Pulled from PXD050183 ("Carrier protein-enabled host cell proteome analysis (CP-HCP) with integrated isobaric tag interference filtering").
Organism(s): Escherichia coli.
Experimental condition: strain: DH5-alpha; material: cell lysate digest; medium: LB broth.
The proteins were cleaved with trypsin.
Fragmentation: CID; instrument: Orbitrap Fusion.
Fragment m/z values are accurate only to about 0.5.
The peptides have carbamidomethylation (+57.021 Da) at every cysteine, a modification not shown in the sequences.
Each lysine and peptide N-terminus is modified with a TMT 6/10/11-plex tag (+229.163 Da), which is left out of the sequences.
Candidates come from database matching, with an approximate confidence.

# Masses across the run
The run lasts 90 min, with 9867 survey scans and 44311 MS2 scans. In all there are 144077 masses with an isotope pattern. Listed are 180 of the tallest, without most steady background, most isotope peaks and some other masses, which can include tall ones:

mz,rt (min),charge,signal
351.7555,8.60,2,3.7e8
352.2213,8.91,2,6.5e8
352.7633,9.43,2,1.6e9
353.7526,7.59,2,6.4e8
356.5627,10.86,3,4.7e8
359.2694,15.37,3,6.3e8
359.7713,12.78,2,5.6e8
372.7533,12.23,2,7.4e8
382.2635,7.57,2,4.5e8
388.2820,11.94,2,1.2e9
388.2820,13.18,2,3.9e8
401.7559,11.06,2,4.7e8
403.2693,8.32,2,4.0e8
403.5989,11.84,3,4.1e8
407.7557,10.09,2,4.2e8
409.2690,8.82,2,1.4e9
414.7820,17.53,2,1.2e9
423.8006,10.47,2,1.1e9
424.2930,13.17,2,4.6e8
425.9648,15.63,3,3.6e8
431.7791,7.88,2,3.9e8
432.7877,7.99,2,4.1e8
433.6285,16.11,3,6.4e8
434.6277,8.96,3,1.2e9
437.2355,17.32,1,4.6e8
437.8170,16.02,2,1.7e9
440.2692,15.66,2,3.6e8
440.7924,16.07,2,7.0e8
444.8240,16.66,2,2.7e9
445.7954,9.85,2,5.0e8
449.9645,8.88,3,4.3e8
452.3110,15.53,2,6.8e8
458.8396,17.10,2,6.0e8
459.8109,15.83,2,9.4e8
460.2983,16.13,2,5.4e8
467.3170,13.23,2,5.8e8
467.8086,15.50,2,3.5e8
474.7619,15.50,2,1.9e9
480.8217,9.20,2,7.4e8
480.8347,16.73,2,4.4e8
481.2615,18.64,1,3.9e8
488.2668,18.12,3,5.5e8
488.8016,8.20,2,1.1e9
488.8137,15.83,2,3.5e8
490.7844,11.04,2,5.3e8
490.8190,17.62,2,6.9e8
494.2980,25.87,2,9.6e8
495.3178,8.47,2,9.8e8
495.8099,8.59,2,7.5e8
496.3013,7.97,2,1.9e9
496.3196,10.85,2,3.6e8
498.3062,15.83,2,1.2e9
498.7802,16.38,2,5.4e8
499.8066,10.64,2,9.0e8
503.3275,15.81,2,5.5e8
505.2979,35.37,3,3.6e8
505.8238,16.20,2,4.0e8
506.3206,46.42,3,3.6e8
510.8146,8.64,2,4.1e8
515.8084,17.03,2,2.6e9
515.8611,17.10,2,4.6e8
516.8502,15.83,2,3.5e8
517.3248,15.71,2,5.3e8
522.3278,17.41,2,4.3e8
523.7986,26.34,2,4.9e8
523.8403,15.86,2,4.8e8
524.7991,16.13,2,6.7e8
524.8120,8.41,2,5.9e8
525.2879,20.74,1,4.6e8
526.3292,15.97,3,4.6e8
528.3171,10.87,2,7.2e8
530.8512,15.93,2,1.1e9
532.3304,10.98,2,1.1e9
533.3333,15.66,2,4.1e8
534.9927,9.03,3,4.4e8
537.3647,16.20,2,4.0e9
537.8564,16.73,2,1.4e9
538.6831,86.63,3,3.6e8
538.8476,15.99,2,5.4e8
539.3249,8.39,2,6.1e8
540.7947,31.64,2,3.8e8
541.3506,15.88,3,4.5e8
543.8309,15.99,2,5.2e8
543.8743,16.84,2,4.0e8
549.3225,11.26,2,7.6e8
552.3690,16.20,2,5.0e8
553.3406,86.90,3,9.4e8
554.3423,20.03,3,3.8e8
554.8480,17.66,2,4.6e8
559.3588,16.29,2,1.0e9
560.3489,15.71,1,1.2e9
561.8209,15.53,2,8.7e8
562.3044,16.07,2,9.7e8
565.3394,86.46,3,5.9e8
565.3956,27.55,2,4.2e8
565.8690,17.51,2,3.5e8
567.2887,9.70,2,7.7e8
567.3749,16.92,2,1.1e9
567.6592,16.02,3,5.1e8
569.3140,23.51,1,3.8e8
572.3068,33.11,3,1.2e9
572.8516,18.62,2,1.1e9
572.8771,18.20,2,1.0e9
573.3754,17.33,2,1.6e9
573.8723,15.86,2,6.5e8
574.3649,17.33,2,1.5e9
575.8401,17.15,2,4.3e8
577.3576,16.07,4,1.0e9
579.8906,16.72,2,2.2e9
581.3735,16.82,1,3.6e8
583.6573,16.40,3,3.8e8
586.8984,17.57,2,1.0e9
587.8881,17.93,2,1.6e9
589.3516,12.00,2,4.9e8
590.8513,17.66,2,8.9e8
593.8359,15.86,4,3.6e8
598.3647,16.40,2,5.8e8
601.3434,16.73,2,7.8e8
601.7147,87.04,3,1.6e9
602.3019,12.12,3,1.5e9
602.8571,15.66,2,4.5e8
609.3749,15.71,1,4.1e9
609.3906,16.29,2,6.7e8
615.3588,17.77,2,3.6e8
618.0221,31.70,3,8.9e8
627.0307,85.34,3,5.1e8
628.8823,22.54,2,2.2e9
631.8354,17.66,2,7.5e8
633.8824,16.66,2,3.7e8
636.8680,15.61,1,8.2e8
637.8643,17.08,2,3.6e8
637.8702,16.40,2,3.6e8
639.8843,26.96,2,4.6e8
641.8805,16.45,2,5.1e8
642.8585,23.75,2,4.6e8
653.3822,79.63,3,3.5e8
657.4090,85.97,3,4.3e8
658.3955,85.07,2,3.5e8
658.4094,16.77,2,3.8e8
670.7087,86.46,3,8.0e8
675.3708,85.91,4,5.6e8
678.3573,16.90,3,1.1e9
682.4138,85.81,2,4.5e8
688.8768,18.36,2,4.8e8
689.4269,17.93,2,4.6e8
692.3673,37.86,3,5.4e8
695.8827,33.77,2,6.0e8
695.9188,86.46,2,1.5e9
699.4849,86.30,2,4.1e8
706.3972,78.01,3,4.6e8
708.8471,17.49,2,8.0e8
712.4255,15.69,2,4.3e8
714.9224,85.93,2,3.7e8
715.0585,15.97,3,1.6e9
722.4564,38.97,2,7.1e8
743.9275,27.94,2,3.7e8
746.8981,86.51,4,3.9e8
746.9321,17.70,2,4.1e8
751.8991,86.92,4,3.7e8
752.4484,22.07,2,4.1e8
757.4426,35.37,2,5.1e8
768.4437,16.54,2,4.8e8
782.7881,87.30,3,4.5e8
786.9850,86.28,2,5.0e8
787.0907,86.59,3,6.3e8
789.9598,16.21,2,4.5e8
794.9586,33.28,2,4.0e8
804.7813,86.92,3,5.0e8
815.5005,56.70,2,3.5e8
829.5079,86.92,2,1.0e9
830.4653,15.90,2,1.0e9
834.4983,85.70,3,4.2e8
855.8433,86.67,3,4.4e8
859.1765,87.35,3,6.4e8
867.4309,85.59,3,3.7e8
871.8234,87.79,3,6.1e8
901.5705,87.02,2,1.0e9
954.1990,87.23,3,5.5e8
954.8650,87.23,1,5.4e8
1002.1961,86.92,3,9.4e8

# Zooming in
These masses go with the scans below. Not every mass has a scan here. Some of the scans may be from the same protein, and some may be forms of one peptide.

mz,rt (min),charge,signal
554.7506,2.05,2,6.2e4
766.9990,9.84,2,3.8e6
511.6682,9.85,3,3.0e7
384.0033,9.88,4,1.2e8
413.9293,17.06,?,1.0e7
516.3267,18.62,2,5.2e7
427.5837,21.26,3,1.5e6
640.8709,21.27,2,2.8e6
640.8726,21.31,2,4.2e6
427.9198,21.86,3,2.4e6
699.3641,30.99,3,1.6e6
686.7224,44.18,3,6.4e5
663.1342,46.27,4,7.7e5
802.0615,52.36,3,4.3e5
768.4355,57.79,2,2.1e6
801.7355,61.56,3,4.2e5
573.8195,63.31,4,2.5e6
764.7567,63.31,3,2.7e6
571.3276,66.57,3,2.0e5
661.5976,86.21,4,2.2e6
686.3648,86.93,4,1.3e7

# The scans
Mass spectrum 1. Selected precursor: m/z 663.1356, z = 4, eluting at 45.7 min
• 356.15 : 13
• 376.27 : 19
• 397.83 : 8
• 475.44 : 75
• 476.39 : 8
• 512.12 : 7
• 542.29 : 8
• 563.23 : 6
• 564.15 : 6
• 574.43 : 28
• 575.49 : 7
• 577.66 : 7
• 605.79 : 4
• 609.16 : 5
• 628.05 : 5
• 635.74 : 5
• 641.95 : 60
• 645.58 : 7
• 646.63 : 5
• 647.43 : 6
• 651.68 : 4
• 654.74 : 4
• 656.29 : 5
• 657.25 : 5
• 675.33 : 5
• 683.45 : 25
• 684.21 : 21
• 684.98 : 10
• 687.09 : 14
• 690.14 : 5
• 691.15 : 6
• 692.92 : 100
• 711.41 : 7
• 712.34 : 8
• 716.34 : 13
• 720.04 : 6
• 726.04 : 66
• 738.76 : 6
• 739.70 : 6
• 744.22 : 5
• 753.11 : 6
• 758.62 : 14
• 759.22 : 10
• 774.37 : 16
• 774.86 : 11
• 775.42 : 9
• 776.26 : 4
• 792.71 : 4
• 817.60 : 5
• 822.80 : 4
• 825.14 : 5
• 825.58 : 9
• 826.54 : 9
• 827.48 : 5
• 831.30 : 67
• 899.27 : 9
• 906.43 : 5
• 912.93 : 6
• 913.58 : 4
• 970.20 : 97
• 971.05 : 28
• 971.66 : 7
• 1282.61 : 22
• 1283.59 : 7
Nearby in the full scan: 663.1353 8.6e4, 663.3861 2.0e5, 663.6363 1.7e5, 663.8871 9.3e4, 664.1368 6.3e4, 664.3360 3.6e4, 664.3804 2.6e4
Candidates, best first:
1. KAYGQFEPPALYDHVVK [high, 99%]
Fragment ions: 692.92 [b14(3+)], 970.20 [b13(2+)], 475.44 [y2], 831.30 [b11(2+)], 726.04 [b15(3+)], 641.95 [b7(2+)], 574.43 [y3], 1282.61 [b7], 376.27 [y1], 774.37 [b10(2+)], 356.15 [y4(2+)], 826.54 [y5], 476.39 [y2 iso1], 1283.59 [b7 iso1], 971.66 [y6-H2O], 575.49 [y3 iso1], 711.41 [y4], 827.48 [y5 iso1]

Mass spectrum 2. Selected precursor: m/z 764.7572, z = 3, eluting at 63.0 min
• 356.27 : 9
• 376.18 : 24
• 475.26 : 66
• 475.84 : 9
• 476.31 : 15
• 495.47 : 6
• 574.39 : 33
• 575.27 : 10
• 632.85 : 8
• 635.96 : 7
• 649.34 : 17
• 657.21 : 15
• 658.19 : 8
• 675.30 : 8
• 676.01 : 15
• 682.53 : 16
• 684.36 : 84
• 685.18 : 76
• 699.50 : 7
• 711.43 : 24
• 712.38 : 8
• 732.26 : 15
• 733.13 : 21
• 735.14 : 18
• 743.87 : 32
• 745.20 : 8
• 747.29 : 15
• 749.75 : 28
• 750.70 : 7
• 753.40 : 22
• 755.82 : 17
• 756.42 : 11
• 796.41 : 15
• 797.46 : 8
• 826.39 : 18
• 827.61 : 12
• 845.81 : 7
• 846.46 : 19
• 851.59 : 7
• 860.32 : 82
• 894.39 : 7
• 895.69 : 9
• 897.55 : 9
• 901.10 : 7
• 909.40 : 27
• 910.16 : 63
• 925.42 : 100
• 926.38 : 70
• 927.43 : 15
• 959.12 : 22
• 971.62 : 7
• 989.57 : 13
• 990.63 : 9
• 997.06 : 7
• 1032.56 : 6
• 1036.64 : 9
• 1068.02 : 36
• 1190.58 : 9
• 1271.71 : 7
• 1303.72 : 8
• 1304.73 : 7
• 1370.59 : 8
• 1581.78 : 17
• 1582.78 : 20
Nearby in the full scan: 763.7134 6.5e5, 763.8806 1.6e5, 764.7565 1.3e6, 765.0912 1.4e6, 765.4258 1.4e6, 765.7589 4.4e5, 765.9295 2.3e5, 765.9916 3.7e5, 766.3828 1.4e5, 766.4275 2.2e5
Relative to scan 1, this peptide measures about 357.26 Da lighter. The peaks in common include scan 1's y1, y2, y3, y4, y4(2+) and y5. Shifted by that mass: scan 1's b7 to 925.42 (b6 here).
Candidates, best first:
1. AYGQFEPPALYDHVVK [high, 99%]
Fragment ions: 925.42 [b6], 684.36 [y10(2+)], 860.32 [b13(2+)], 926.38 [b6 iso1], 475.26 [y2], 574.39 [y3], 909.40 [b14(2+)], 711.43 [y4], 376.18 [y1], 959.12 [b15(2+)], 1582.78 [b12 iso1], 826.39 [y5], 649.34 [b4], 1581.78 [b12], 796.41 [b5], 989.57 [y6], 575.27 [y3 iso1], 356.27 [y4(2+)], 1190.58 [b9], 990.63 [y6 iso1], 712.38 [y4 iso1], 675.30 [y10-H2O(2+)], 1303.72 [b10], 797.46 [b5 iso1], 635.96 [y9(2+)], 1304.73 [b10 iso1], 971.62 [y6-H2O], 495.47 [y6(2+)]

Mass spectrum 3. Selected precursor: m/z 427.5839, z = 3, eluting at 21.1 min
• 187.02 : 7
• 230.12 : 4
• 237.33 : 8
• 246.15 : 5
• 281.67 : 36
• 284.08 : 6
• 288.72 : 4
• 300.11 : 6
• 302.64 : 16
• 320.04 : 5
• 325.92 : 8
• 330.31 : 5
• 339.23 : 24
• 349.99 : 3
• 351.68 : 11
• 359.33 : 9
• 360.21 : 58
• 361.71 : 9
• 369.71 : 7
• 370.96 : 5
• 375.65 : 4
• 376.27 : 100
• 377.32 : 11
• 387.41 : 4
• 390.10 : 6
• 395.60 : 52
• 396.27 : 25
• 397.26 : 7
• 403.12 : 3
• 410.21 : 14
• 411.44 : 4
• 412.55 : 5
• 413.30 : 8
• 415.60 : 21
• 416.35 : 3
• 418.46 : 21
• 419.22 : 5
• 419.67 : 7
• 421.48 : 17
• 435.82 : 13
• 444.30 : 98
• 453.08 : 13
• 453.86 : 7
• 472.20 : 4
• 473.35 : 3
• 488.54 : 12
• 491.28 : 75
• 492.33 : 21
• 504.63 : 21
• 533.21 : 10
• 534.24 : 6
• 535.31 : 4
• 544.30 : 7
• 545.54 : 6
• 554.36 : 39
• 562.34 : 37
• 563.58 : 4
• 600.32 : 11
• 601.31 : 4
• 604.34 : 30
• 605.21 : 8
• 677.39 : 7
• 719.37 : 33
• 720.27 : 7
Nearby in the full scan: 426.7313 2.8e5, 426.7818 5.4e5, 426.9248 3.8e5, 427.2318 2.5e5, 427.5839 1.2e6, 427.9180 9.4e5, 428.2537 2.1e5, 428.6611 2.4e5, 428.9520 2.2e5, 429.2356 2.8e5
Candidates, best first:
1. FNIDADK [high, 99%]
Fragment ions: 376.27 [y1], 491.28 [y2 or b2], 360.21 [b4(2+)], 395.60 [y5(2+) or b5(2+)], 562.34 [y3], 281.67 [y3(2+)], 719.37 [b4], 604.34 [b3], 339.23 [y4(2+)], 453.08 [y6(2+) or b6(2+)], 359.33 [y1-NH3], 605.21 [b3 iso1], 677.39 [y4], 544.30 [y3-H2O], 720.27 [b4 iso1]

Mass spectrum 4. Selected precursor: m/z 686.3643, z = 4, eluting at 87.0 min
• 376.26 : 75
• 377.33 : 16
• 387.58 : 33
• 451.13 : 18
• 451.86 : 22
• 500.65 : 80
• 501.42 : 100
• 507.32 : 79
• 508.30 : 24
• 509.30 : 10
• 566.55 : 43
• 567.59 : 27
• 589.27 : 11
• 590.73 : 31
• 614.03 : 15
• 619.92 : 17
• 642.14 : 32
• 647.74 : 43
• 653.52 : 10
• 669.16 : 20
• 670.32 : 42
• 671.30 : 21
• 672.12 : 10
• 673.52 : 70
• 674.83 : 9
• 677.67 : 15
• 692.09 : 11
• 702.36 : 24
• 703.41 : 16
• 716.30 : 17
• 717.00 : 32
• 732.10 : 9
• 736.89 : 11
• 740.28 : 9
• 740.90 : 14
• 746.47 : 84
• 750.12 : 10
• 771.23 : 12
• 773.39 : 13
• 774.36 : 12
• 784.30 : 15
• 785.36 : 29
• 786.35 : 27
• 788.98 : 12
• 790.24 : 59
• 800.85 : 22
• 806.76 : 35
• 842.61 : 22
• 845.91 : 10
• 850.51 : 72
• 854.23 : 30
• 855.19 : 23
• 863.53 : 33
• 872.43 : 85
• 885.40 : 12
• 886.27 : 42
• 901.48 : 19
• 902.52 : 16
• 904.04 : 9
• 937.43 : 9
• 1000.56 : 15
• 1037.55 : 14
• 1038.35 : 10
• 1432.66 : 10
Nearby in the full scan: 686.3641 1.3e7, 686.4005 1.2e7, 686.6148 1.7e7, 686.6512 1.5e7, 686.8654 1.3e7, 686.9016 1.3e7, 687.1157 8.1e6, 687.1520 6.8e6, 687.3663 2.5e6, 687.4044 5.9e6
Candidates, best first:
1. VPYIAQVMNDAPAVASTDYMK [high, 99%]
Fragment ions: 507.32 [y2], 376.26 [y1], 886.27 [y5], 670.32 [y3], 806.76 [y13(2+)], 785.36 [y4], 702.36 [b4], 508.30 [y2 iso1], 800.85 [b13(2+)], 671.30 [y3 iso1], 901.48 [b6], 716.30 [b11(2+)], 377.33 [y1 iso1], 1000.56 [b7], 773.39 [b5], 885.40 [b15(2+)], 589.27 [b3], 692.09 [y11(2+)]

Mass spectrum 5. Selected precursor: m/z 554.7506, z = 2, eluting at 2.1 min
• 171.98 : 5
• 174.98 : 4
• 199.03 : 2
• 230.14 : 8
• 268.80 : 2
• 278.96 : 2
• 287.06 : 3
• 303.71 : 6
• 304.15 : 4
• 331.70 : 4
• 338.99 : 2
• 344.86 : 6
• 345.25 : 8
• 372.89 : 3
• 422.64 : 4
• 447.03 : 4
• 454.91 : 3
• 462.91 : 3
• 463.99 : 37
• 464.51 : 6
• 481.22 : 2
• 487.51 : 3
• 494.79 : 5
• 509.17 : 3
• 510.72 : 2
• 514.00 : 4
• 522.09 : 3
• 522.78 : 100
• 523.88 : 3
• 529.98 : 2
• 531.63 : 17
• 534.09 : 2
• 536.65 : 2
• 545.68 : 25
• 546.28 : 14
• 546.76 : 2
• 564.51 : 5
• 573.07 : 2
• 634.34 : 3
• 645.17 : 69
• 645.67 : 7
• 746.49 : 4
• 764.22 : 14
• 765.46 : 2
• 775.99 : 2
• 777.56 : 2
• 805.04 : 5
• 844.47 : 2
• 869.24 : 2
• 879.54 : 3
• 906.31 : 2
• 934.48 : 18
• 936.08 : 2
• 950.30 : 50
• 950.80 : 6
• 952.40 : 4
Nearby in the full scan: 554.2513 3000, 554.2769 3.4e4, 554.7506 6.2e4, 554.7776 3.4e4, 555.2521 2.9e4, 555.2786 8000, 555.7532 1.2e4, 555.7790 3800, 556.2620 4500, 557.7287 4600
Candidates, best first:
1. DGQDCER [fairly high, 90%]
Fragment ions: 645.17 [b4], 463.99 [y3], 545.68 [prec-H2O(2+)], 934.48 [b6], 764.22 [y6], 174.98 [y1], 447.03 [y3-NH3], 304.15 [y2], 287.06 [y2-NH3]

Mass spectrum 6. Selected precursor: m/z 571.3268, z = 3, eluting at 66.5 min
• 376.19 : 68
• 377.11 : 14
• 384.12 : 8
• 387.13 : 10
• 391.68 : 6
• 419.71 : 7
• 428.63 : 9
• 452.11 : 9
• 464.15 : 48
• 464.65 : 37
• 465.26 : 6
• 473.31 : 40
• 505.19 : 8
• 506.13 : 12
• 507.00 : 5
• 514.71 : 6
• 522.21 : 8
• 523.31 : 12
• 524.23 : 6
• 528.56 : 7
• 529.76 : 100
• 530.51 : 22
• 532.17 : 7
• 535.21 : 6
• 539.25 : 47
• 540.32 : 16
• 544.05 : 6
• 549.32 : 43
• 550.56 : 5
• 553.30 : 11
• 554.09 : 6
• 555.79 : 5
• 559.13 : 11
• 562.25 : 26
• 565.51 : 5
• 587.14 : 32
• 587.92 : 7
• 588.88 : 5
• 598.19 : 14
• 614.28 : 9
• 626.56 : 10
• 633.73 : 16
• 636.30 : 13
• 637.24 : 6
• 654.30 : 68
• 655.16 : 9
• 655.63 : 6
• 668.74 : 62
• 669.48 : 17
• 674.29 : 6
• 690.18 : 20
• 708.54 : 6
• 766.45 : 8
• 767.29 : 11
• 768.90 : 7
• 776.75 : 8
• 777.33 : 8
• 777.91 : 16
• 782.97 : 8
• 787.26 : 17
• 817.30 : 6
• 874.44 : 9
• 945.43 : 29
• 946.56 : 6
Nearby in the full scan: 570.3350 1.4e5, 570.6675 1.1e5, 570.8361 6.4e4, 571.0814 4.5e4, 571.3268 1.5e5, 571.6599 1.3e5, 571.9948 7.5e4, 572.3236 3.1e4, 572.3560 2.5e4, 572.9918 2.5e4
Candidates, best first:
1. LDESLSALDYK [high, 99%]
Fragment ions: 529.76 [b8(2+)], 376.19 [y1], 654.30 [y3], 668.74 [b10(2+)], 464.15 [b7-H2O(2+)], 539.25 [y2], 473.31 [b7(2+)], 587.14 [b9(2+) or b3], 945.43 [b7], 540.32 [y2 iso1], 377.11 [y1 iso1], 636.30 [y3-H2O], 767.29 [y4], 874.44 [b6], 655.16 [y3 iso1], 428.63 [b6-H2O(2+)], 384.12 [y4(2+)], 522.21 [y2-NH3], 419.71 [y5(2+)], 674.29 [b4], 946.56 [b7 iso1]

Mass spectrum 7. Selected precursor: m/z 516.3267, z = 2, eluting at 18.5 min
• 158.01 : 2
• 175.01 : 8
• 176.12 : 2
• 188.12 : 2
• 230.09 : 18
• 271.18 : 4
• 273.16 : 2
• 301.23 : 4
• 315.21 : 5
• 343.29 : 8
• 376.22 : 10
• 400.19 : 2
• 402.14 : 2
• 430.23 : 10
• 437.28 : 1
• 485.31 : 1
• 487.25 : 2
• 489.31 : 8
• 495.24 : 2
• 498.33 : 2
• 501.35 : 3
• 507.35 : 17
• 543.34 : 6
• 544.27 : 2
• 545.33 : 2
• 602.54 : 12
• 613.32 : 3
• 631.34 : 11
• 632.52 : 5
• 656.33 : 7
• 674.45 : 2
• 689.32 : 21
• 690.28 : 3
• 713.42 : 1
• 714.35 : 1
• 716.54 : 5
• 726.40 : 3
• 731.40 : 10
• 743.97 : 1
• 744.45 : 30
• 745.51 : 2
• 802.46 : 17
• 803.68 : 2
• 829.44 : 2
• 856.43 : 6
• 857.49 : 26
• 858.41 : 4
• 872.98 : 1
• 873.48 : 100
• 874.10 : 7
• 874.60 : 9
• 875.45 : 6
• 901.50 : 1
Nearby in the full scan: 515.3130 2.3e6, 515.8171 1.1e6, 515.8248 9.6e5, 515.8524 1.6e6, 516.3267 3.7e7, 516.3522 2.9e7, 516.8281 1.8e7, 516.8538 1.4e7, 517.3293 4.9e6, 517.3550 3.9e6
Candidates, best first:
1. LGSGSILR [high, 99%]
Fragment ions: 744.45 [b6], 857.49 [b7], 689.32 [y7], 507.35 [prec-H2O(2+)], 631.34 [b5], 175.01 [y1], 343.29 [b1], 315.21 [a1], 632.52 [b5 iso1], 858.41 [b7 iso1], 271.18 [y2-NH3], 690.28 [y7 iso1], 613.32 [b5-H2O], 726.40 [b6-H2O], 545.33 [y5], 745.51 [b6 iso1], 273.16 [y5(2+)], 544.27 [b4]

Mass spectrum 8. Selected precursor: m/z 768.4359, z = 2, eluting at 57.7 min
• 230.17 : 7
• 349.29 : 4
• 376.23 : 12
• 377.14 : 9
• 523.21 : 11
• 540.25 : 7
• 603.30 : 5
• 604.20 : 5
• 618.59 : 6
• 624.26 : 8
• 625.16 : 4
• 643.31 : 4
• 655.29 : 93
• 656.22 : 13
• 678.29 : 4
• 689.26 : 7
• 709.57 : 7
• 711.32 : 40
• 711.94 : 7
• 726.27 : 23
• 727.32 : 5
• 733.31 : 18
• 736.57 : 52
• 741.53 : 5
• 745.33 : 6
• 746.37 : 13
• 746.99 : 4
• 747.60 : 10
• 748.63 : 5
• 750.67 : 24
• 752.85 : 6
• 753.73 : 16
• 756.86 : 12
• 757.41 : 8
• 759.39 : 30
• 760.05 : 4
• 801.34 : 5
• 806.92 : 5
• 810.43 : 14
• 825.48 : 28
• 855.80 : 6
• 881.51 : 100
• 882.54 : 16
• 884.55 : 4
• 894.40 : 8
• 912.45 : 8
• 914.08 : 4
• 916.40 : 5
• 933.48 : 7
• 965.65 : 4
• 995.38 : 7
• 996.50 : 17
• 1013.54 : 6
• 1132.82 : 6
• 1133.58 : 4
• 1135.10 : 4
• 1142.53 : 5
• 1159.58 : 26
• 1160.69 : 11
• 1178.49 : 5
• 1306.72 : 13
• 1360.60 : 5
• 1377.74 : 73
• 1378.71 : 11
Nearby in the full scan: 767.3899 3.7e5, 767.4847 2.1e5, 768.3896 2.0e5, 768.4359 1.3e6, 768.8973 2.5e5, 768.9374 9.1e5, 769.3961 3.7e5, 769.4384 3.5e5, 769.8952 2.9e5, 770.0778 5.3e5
Candidates, best first:
1. FYDAVSTFK [high, 99%]
Fragment ions: 881.51 [y6], 655.29 [b3], 711.32 [y4], 759.39 [prec-H2O(2+)], 825.48 [b5], 1159.58 [y8], 726.27 [b4], 996.50 [y7], 882.54 [y6 iso1], 810.43 [y5], 656.22 [b3 iso1], 376.23 [y1], 523.21 [y2], 1160.69 [y8 iso1], 377.14 [b1], 624.26 [y3], 894.40 [b6-H2O], 912.45 [b6], 995.38 [b7-H2O], 540.25 [b2], 1013.54 [b7], 727.32 [b4 iso1], 349.29 [a1], 625.16 [y3 iso1]

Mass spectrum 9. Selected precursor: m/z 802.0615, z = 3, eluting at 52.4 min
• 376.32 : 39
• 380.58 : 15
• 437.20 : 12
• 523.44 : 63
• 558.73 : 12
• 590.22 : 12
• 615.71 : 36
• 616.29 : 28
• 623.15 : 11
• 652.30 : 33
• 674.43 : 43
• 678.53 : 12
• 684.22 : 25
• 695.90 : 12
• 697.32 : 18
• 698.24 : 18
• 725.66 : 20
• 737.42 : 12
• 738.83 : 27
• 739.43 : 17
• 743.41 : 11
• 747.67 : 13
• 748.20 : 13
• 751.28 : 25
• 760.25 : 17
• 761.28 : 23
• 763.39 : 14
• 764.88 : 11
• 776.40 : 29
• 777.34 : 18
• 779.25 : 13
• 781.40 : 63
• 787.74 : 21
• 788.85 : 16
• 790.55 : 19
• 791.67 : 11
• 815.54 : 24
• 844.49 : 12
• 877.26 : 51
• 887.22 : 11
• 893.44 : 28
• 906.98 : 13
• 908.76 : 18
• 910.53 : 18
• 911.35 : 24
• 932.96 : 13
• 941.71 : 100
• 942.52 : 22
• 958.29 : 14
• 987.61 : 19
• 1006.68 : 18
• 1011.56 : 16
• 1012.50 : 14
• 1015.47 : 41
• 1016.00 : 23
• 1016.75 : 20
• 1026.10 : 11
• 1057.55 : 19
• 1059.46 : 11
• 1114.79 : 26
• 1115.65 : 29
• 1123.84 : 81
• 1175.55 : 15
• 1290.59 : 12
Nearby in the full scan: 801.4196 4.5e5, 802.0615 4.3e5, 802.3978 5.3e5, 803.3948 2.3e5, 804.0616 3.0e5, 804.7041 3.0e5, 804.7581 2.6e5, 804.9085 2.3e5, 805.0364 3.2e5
Candidates, best first:
1. YDN[Deamidated]HLLEDYTEEEFK [fairly high, 95%]
Fragment ions: 941.71 [b13(2+)], 523.44 [y2], 781.40 [y4], 877.26 [b12(2+)], 376.32 [y1], 615.71 [b8(2+)], 652.30 [y3], 1115.65 [b7], 893.44 [y5-NH3], 910.53 [y5], 697.32 [b9(2+)], 760.25 [b4], 1011.56 [y6], 748.20 [b10(2+)], 623.15 [b3], 743.41 [b4-NH3]

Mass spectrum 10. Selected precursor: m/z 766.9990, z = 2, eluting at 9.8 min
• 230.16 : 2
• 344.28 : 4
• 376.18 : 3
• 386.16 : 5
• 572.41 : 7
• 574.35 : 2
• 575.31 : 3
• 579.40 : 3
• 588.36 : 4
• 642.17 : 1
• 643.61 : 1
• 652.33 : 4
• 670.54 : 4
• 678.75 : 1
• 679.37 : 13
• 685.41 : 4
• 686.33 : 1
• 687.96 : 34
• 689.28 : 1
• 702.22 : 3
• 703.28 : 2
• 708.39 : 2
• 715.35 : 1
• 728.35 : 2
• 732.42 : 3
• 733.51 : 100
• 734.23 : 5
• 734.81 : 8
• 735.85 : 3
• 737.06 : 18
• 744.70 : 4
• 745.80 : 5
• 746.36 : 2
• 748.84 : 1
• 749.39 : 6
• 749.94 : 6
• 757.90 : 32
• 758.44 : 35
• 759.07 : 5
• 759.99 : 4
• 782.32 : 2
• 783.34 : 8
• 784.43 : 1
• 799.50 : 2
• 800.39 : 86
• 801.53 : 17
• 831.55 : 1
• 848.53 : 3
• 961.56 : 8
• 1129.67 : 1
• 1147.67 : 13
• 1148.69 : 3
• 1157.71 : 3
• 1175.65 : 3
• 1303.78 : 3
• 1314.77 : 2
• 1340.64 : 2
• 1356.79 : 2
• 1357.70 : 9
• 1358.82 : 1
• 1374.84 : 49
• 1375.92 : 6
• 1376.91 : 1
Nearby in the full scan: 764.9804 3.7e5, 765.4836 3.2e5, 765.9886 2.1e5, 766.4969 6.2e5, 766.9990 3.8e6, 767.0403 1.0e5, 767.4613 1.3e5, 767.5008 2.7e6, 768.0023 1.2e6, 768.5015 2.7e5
Candidates, best first:
1. RGEIDKK [high, 98%]
Fragment ions: 733.51 [y2], 800.39 [b5], 757.90 [prec-H2O(2+)], 801.53 [b5 iso1], 1147.67 [y6], 961.56 [y4], 783.34 [b5-NH3], 572.41 [b3], 386.16 [b1], 685.41 [b4], 848.53 [y3], 1148.69 [y6 iso1], 376.18 [y1], 1157.71 [b6], 782.32 [b5-H2O], 686.33 [b4 iso1], 784.43 [b5-NH3 iso1]

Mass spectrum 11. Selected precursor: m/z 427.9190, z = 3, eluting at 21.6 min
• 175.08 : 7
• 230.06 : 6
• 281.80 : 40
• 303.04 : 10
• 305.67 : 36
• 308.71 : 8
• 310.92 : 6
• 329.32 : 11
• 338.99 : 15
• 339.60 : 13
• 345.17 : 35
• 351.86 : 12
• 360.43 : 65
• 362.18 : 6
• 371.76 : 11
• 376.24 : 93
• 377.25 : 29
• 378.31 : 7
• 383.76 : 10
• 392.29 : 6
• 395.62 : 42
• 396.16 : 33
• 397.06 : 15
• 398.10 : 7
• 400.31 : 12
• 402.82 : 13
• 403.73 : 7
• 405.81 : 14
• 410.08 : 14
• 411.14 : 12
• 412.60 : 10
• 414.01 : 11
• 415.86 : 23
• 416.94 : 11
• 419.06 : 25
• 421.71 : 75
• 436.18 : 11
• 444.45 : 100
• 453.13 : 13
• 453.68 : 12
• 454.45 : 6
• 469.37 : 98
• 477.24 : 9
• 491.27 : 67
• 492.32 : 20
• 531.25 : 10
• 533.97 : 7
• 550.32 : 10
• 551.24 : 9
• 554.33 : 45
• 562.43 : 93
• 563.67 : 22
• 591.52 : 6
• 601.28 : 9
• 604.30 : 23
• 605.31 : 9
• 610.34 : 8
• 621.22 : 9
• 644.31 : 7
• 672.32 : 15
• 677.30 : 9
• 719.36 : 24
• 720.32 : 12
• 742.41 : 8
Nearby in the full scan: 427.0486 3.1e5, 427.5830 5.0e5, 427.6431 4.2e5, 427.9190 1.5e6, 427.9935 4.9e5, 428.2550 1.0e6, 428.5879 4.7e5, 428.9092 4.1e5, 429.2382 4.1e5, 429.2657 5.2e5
Against scan 3, the neutral mass is about 1.01 Da heavier. Recurring here: that scan's y1, y3, y3(2+) and y4.
Candidates, best first:
1. FN[Deamidated]IDADK [medium, 75%]
2. FNIDADK selected as M+1 [very low, 15%]
The 1 Da shift has two readings: isotope or deamidation.
Fragment ions under the best match: 562.43 [y3], 376.24 [y1], 491.27 [y2], 395.62 [y5(2+)], 281.80 [y3(2+)], 453.68 [b6(2+) or y6(2+)], 351.86 [b4-H2O(2+)], 677.30 [y4]

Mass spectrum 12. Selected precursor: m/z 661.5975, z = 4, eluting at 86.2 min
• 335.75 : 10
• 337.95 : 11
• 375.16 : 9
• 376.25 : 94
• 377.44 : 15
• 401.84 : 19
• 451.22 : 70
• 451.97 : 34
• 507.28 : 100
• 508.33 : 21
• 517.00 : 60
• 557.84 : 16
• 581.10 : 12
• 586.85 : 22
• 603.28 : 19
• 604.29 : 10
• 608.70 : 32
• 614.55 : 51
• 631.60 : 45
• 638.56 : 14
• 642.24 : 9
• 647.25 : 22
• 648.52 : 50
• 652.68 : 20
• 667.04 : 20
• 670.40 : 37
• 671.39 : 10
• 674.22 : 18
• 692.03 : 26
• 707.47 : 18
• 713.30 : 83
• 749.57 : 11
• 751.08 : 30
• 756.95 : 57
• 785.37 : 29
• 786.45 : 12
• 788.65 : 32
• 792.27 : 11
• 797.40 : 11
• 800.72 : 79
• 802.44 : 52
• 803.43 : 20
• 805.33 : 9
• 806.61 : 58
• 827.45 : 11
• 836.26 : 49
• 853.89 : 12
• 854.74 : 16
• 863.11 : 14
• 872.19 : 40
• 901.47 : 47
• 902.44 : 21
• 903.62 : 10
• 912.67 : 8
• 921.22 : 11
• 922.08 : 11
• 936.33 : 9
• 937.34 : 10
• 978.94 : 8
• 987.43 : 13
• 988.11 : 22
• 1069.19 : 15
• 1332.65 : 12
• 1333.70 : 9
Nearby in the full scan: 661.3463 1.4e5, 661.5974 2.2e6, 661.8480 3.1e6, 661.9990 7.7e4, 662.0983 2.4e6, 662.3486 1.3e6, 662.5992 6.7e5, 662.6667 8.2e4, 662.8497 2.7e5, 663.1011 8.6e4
Against scan 4, the neutral mass is about 99.07 Da lighter. Shared peaks include that scan's y1, y2, y3, y4, y11(2+) and y13(2+). Shifted by that mass, divided by the ion's charge: that scan's b4 to 603.28 (b3 here), b6 to 802.44 (b5 here), b7 to 901.47 (b6 here), b11(2+) to 667.04 (b10(2+) here), b13(2+) to 751.08 (b12(2+) here).
Candidates, best first:
1. PYIAQVMNDAPAVASTDYMK [high, 99%]
Fragment ions: 507.28 [y2], 376.25 [y1], 800.72 [b13(2+)], 806.61 [y13(2+)], 802.44 [b5], 836.26 [b14(2+)], 901.47 [b6], 872.19 [y14(2+)], 670.40 [y3], 751.08 [b12(2+)], 785.37 [y4], 692.03 [y11(2+)], 508.33 [y2 iso1], 902.44 [b6 iso1], 803.43 [b5 iso1], 667.04 [b10(2+)], 603.28 [b3], 1069.19 [b18(2+)], 377.44 [y1 iso1], 987.43 [b17(2+)], 1332.65 [b10], 786.45 [y4 iso1], 749.57 [y12(2+)], 797.40 [y13-H2O(2+)], 671.39 [y3 iso1], 335.75 [y3(2+)], 604.29 [b3 iso1], 1333.70 [b10 iso1]

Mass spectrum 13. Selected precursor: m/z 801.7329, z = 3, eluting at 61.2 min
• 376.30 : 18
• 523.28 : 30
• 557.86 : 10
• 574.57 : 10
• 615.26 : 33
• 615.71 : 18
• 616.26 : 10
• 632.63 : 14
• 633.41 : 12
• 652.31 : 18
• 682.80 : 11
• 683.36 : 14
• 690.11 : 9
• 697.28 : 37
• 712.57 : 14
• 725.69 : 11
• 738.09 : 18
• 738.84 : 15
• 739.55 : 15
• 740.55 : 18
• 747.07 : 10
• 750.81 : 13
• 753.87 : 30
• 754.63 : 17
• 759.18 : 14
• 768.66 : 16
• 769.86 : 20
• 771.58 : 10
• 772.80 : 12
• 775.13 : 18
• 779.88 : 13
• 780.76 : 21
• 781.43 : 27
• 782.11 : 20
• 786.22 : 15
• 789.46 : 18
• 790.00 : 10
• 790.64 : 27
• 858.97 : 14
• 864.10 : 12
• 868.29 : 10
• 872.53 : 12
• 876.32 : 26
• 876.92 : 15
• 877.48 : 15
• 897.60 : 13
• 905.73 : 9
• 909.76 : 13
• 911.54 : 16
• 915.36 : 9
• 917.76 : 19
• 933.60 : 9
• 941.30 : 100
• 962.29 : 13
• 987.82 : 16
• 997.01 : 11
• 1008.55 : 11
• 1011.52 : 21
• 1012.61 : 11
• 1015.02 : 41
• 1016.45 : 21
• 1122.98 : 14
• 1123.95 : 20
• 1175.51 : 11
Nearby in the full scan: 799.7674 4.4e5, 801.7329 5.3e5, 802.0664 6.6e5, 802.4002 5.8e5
Compared with scan 9, this peptide measures about 0.99 Da lighter. Recurring here: that scan's b8(2+), b9(2+), b13(2+), y1, y2, y3, y4 and y6.
Candidates, best first:
1. YDNHLLEDYTEEEFK [high, 99%]
Fragment ions: 941.30 [b13(2+)], 697.28 [b9(2+)], 615.26 [b8(2+)], 523.28 [y2], 781.43 [y4], 876.32 [b12(2+)], 1011.52 [y6], 652.31 [y3], 376.30 [y1], 872.53 [b5], 1012.61 [y6 iso1], 557.86 [b7(2+)]

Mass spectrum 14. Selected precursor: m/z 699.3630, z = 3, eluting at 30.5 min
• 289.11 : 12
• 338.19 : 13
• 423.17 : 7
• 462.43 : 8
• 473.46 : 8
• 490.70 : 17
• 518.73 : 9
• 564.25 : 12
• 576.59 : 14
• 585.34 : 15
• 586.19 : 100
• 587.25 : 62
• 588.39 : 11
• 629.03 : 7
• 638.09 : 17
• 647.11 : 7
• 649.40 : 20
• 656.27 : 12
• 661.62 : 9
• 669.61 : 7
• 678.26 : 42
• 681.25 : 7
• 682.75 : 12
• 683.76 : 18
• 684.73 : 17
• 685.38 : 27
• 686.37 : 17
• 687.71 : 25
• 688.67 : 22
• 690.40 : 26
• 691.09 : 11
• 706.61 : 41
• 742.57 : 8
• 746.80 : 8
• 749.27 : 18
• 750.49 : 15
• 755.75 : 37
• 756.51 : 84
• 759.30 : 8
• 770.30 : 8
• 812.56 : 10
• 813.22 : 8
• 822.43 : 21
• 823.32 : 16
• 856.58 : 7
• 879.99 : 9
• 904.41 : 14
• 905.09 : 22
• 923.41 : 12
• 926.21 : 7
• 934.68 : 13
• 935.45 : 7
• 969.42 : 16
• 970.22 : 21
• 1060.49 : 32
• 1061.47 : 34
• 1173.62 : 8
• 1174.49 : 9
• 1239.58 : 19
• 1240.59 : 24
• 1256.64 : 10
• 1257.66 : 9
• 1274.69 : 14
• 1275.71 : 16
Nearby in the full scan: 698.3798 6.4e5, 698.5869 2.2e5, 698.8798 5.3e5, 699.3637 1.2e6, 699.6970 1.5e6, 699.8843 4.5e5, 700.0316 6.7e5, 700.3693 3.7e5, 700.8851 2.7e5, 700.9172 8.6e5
Candidates, best first:
1. IMLDNEDITHVPAENR [high, 99%]
Fragment ions: 586.19 [y5], 706.61 [b10(2+)], 755.75 [b11(2+) or y13(2+)], 1060.49 [b7], 685.38 [y6], 822.43 [y7], 638.09 [b9(2+)], 585.34 [y15(3+)], 1274.69 [b9], 904.41 [b14(2+)], 576.59 [y10(2+)], 289.11 [y2], 923.41 [y8], 1256.64 [b9-H2O], 1257.66 [b9-H2O iso1], 518.73 [y9(2+)], 462.43 [y8(2+)], 1173.62 [b8], 629.03 [b9-H2O(2+)]

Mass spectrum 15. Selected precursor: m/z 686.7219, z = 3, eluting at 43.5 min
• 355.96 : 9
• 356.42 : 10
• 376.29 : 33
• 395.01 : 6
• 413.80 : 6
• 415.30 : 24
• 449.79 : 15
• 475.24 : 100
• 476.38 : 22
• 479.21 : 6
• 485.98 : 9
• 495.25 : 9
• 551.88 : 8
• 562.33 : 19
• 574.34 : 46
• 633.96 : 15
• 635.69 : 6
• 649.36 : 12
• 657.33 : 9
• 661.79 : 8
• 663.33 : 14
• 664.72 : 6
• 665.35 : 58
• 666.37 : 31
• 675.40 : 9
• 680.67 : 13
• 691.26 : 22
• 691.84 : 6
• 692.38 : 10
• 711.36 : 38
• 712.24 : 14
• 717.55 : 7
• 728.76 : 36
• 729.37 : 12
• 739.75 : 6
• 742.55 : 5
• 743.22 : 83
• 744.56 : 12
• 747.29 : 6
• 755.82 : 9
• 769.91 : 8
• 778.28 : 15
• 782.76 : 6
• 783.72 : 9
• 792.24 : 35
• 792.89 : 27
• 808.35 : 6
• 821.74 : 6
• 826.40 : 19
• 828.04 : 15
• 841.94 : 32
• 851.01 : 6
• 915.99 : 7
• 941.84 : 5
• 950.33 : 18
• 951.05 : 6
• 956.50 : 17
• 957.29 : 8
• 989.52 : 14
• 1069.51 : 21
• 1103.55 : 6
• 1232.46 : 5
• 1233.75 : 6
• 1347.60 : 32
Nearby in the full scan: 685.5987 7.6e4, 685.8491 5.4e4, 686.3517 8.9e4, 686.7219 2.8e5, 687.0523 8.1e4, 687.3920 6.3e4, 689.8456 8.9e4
Compared with scan 2, this peptide measures about 234.11 Da lighter. The peaks in common include scan 2's y2, y3, y4, y4(2+), y5, y6, y6(2+) and y9(2+). Shifted by that mass: that scan's b4 to 415.30 (b2 here), b5 to 562.33 (b3 here), b6 to 691.26 (b4 here), b9 to 956.50 (b7 here), b10 to 1069.51 (b8 here).
Candidates, best first:
1. GQFEPPALYDHVVK [high, 99%]
Fragment ions: 475.24 [y2], 743.22 [b11(2+)], 665.35 [b10-H2O(2+)], 574.34 [y3], 711.36 [y4], 792.24 [b12(2+)], 376.29 [y1], 1347.60 [b10], 841.94 [b13(2+)], 415.30 [b2], 691.26 [b4], 476.38 [y2 iso1], 1069.51 [b8], 826.40 [y5], 562.33 [b3], 956.50 [b7], 663.33 [a4], 712.24 [y4 iso1], 989.52 [y6], 680.67 [prec-H2O(3+)], 356.42 [y4(2+)], 495.25 [y6(2+)], 675.40 [y10-H2O(2+)], 551.88 [y7(2+)], 635.69 [y9(2+)], 413.80 [y5(2+)], 479.21 [b7(2+)], 808.35 [y5-H2O], 1232.46 [b9]

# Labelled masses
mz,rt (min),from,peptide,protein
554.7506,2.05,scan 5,DGQDCER,aceE
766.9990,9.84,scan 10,RGEIDKK,aceE
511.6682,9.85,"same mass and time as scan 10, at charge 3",RGEIDKK,aceE
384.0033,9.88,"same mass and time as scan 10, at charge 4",RGEIDKK,aceE
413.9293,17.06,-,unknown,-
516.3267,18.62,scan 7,LGSGSILR,aceE
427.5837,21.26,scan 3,FNIDADK,aceE
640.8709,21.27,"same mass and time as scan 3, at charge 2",FNIDADK,aceE
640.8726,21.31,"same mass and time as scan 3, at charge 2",FNIDADK,aceE
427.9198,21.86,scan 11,FN[Deamidated]IDADK (uncertain),aceE
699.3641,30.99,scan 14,IMLDNEDITHVPAENR,potA
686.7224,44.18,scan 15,GQFEPPALYDHVVK,nrdA
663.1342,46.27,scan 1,KAYGQFEPPALYDHVVK,nrdA
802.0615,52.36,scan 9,YDN[Deamidated]HLLEDYTEEEFK,nrdA
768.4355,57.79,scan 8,FYDAVSTFK,nrdA
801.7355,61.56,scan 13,YDNHLLEDYTEEEFK,nrdA
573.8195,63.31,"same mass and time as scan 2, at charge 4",AYGQFEPPALYDHVVK,nrdA
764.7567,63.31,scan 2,AYGQFEPPALYDHVVK,nrdA
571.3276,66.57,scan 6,LDESLSALDYK,potA
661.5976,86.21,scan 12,PYIAQVMNDAPAVASTDYMK,aceE
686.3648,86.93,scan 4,VPYIAQVMNDAPAVASTDYMK,aceE

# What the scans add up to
- Scans 1, 2, 8, 9, 13 and 15: 5 peptides of Ribonucleoside-diphosphate reductase 1 subunit alpha (nrdA, P00452). These scans cover residues 92-108, 115-129 and 196-204 of its 761 residues.
- Scans 3, 4, 5, 7, 10, 11 and 12: 6 peptides of Pyruvate dehydrogenase E1 component (aceE, P0AFG9). These scans cover residues 730-737, 768-774, 786-806, 860-866 and 875-881 of its 887 residues.
- Scans 6 and 14: 2 peptides of Spermidine/putrescine import ATP-binding protein PotA (potA, P69876). These scans cover residues 74-89 and 171-181 of its 378 residues.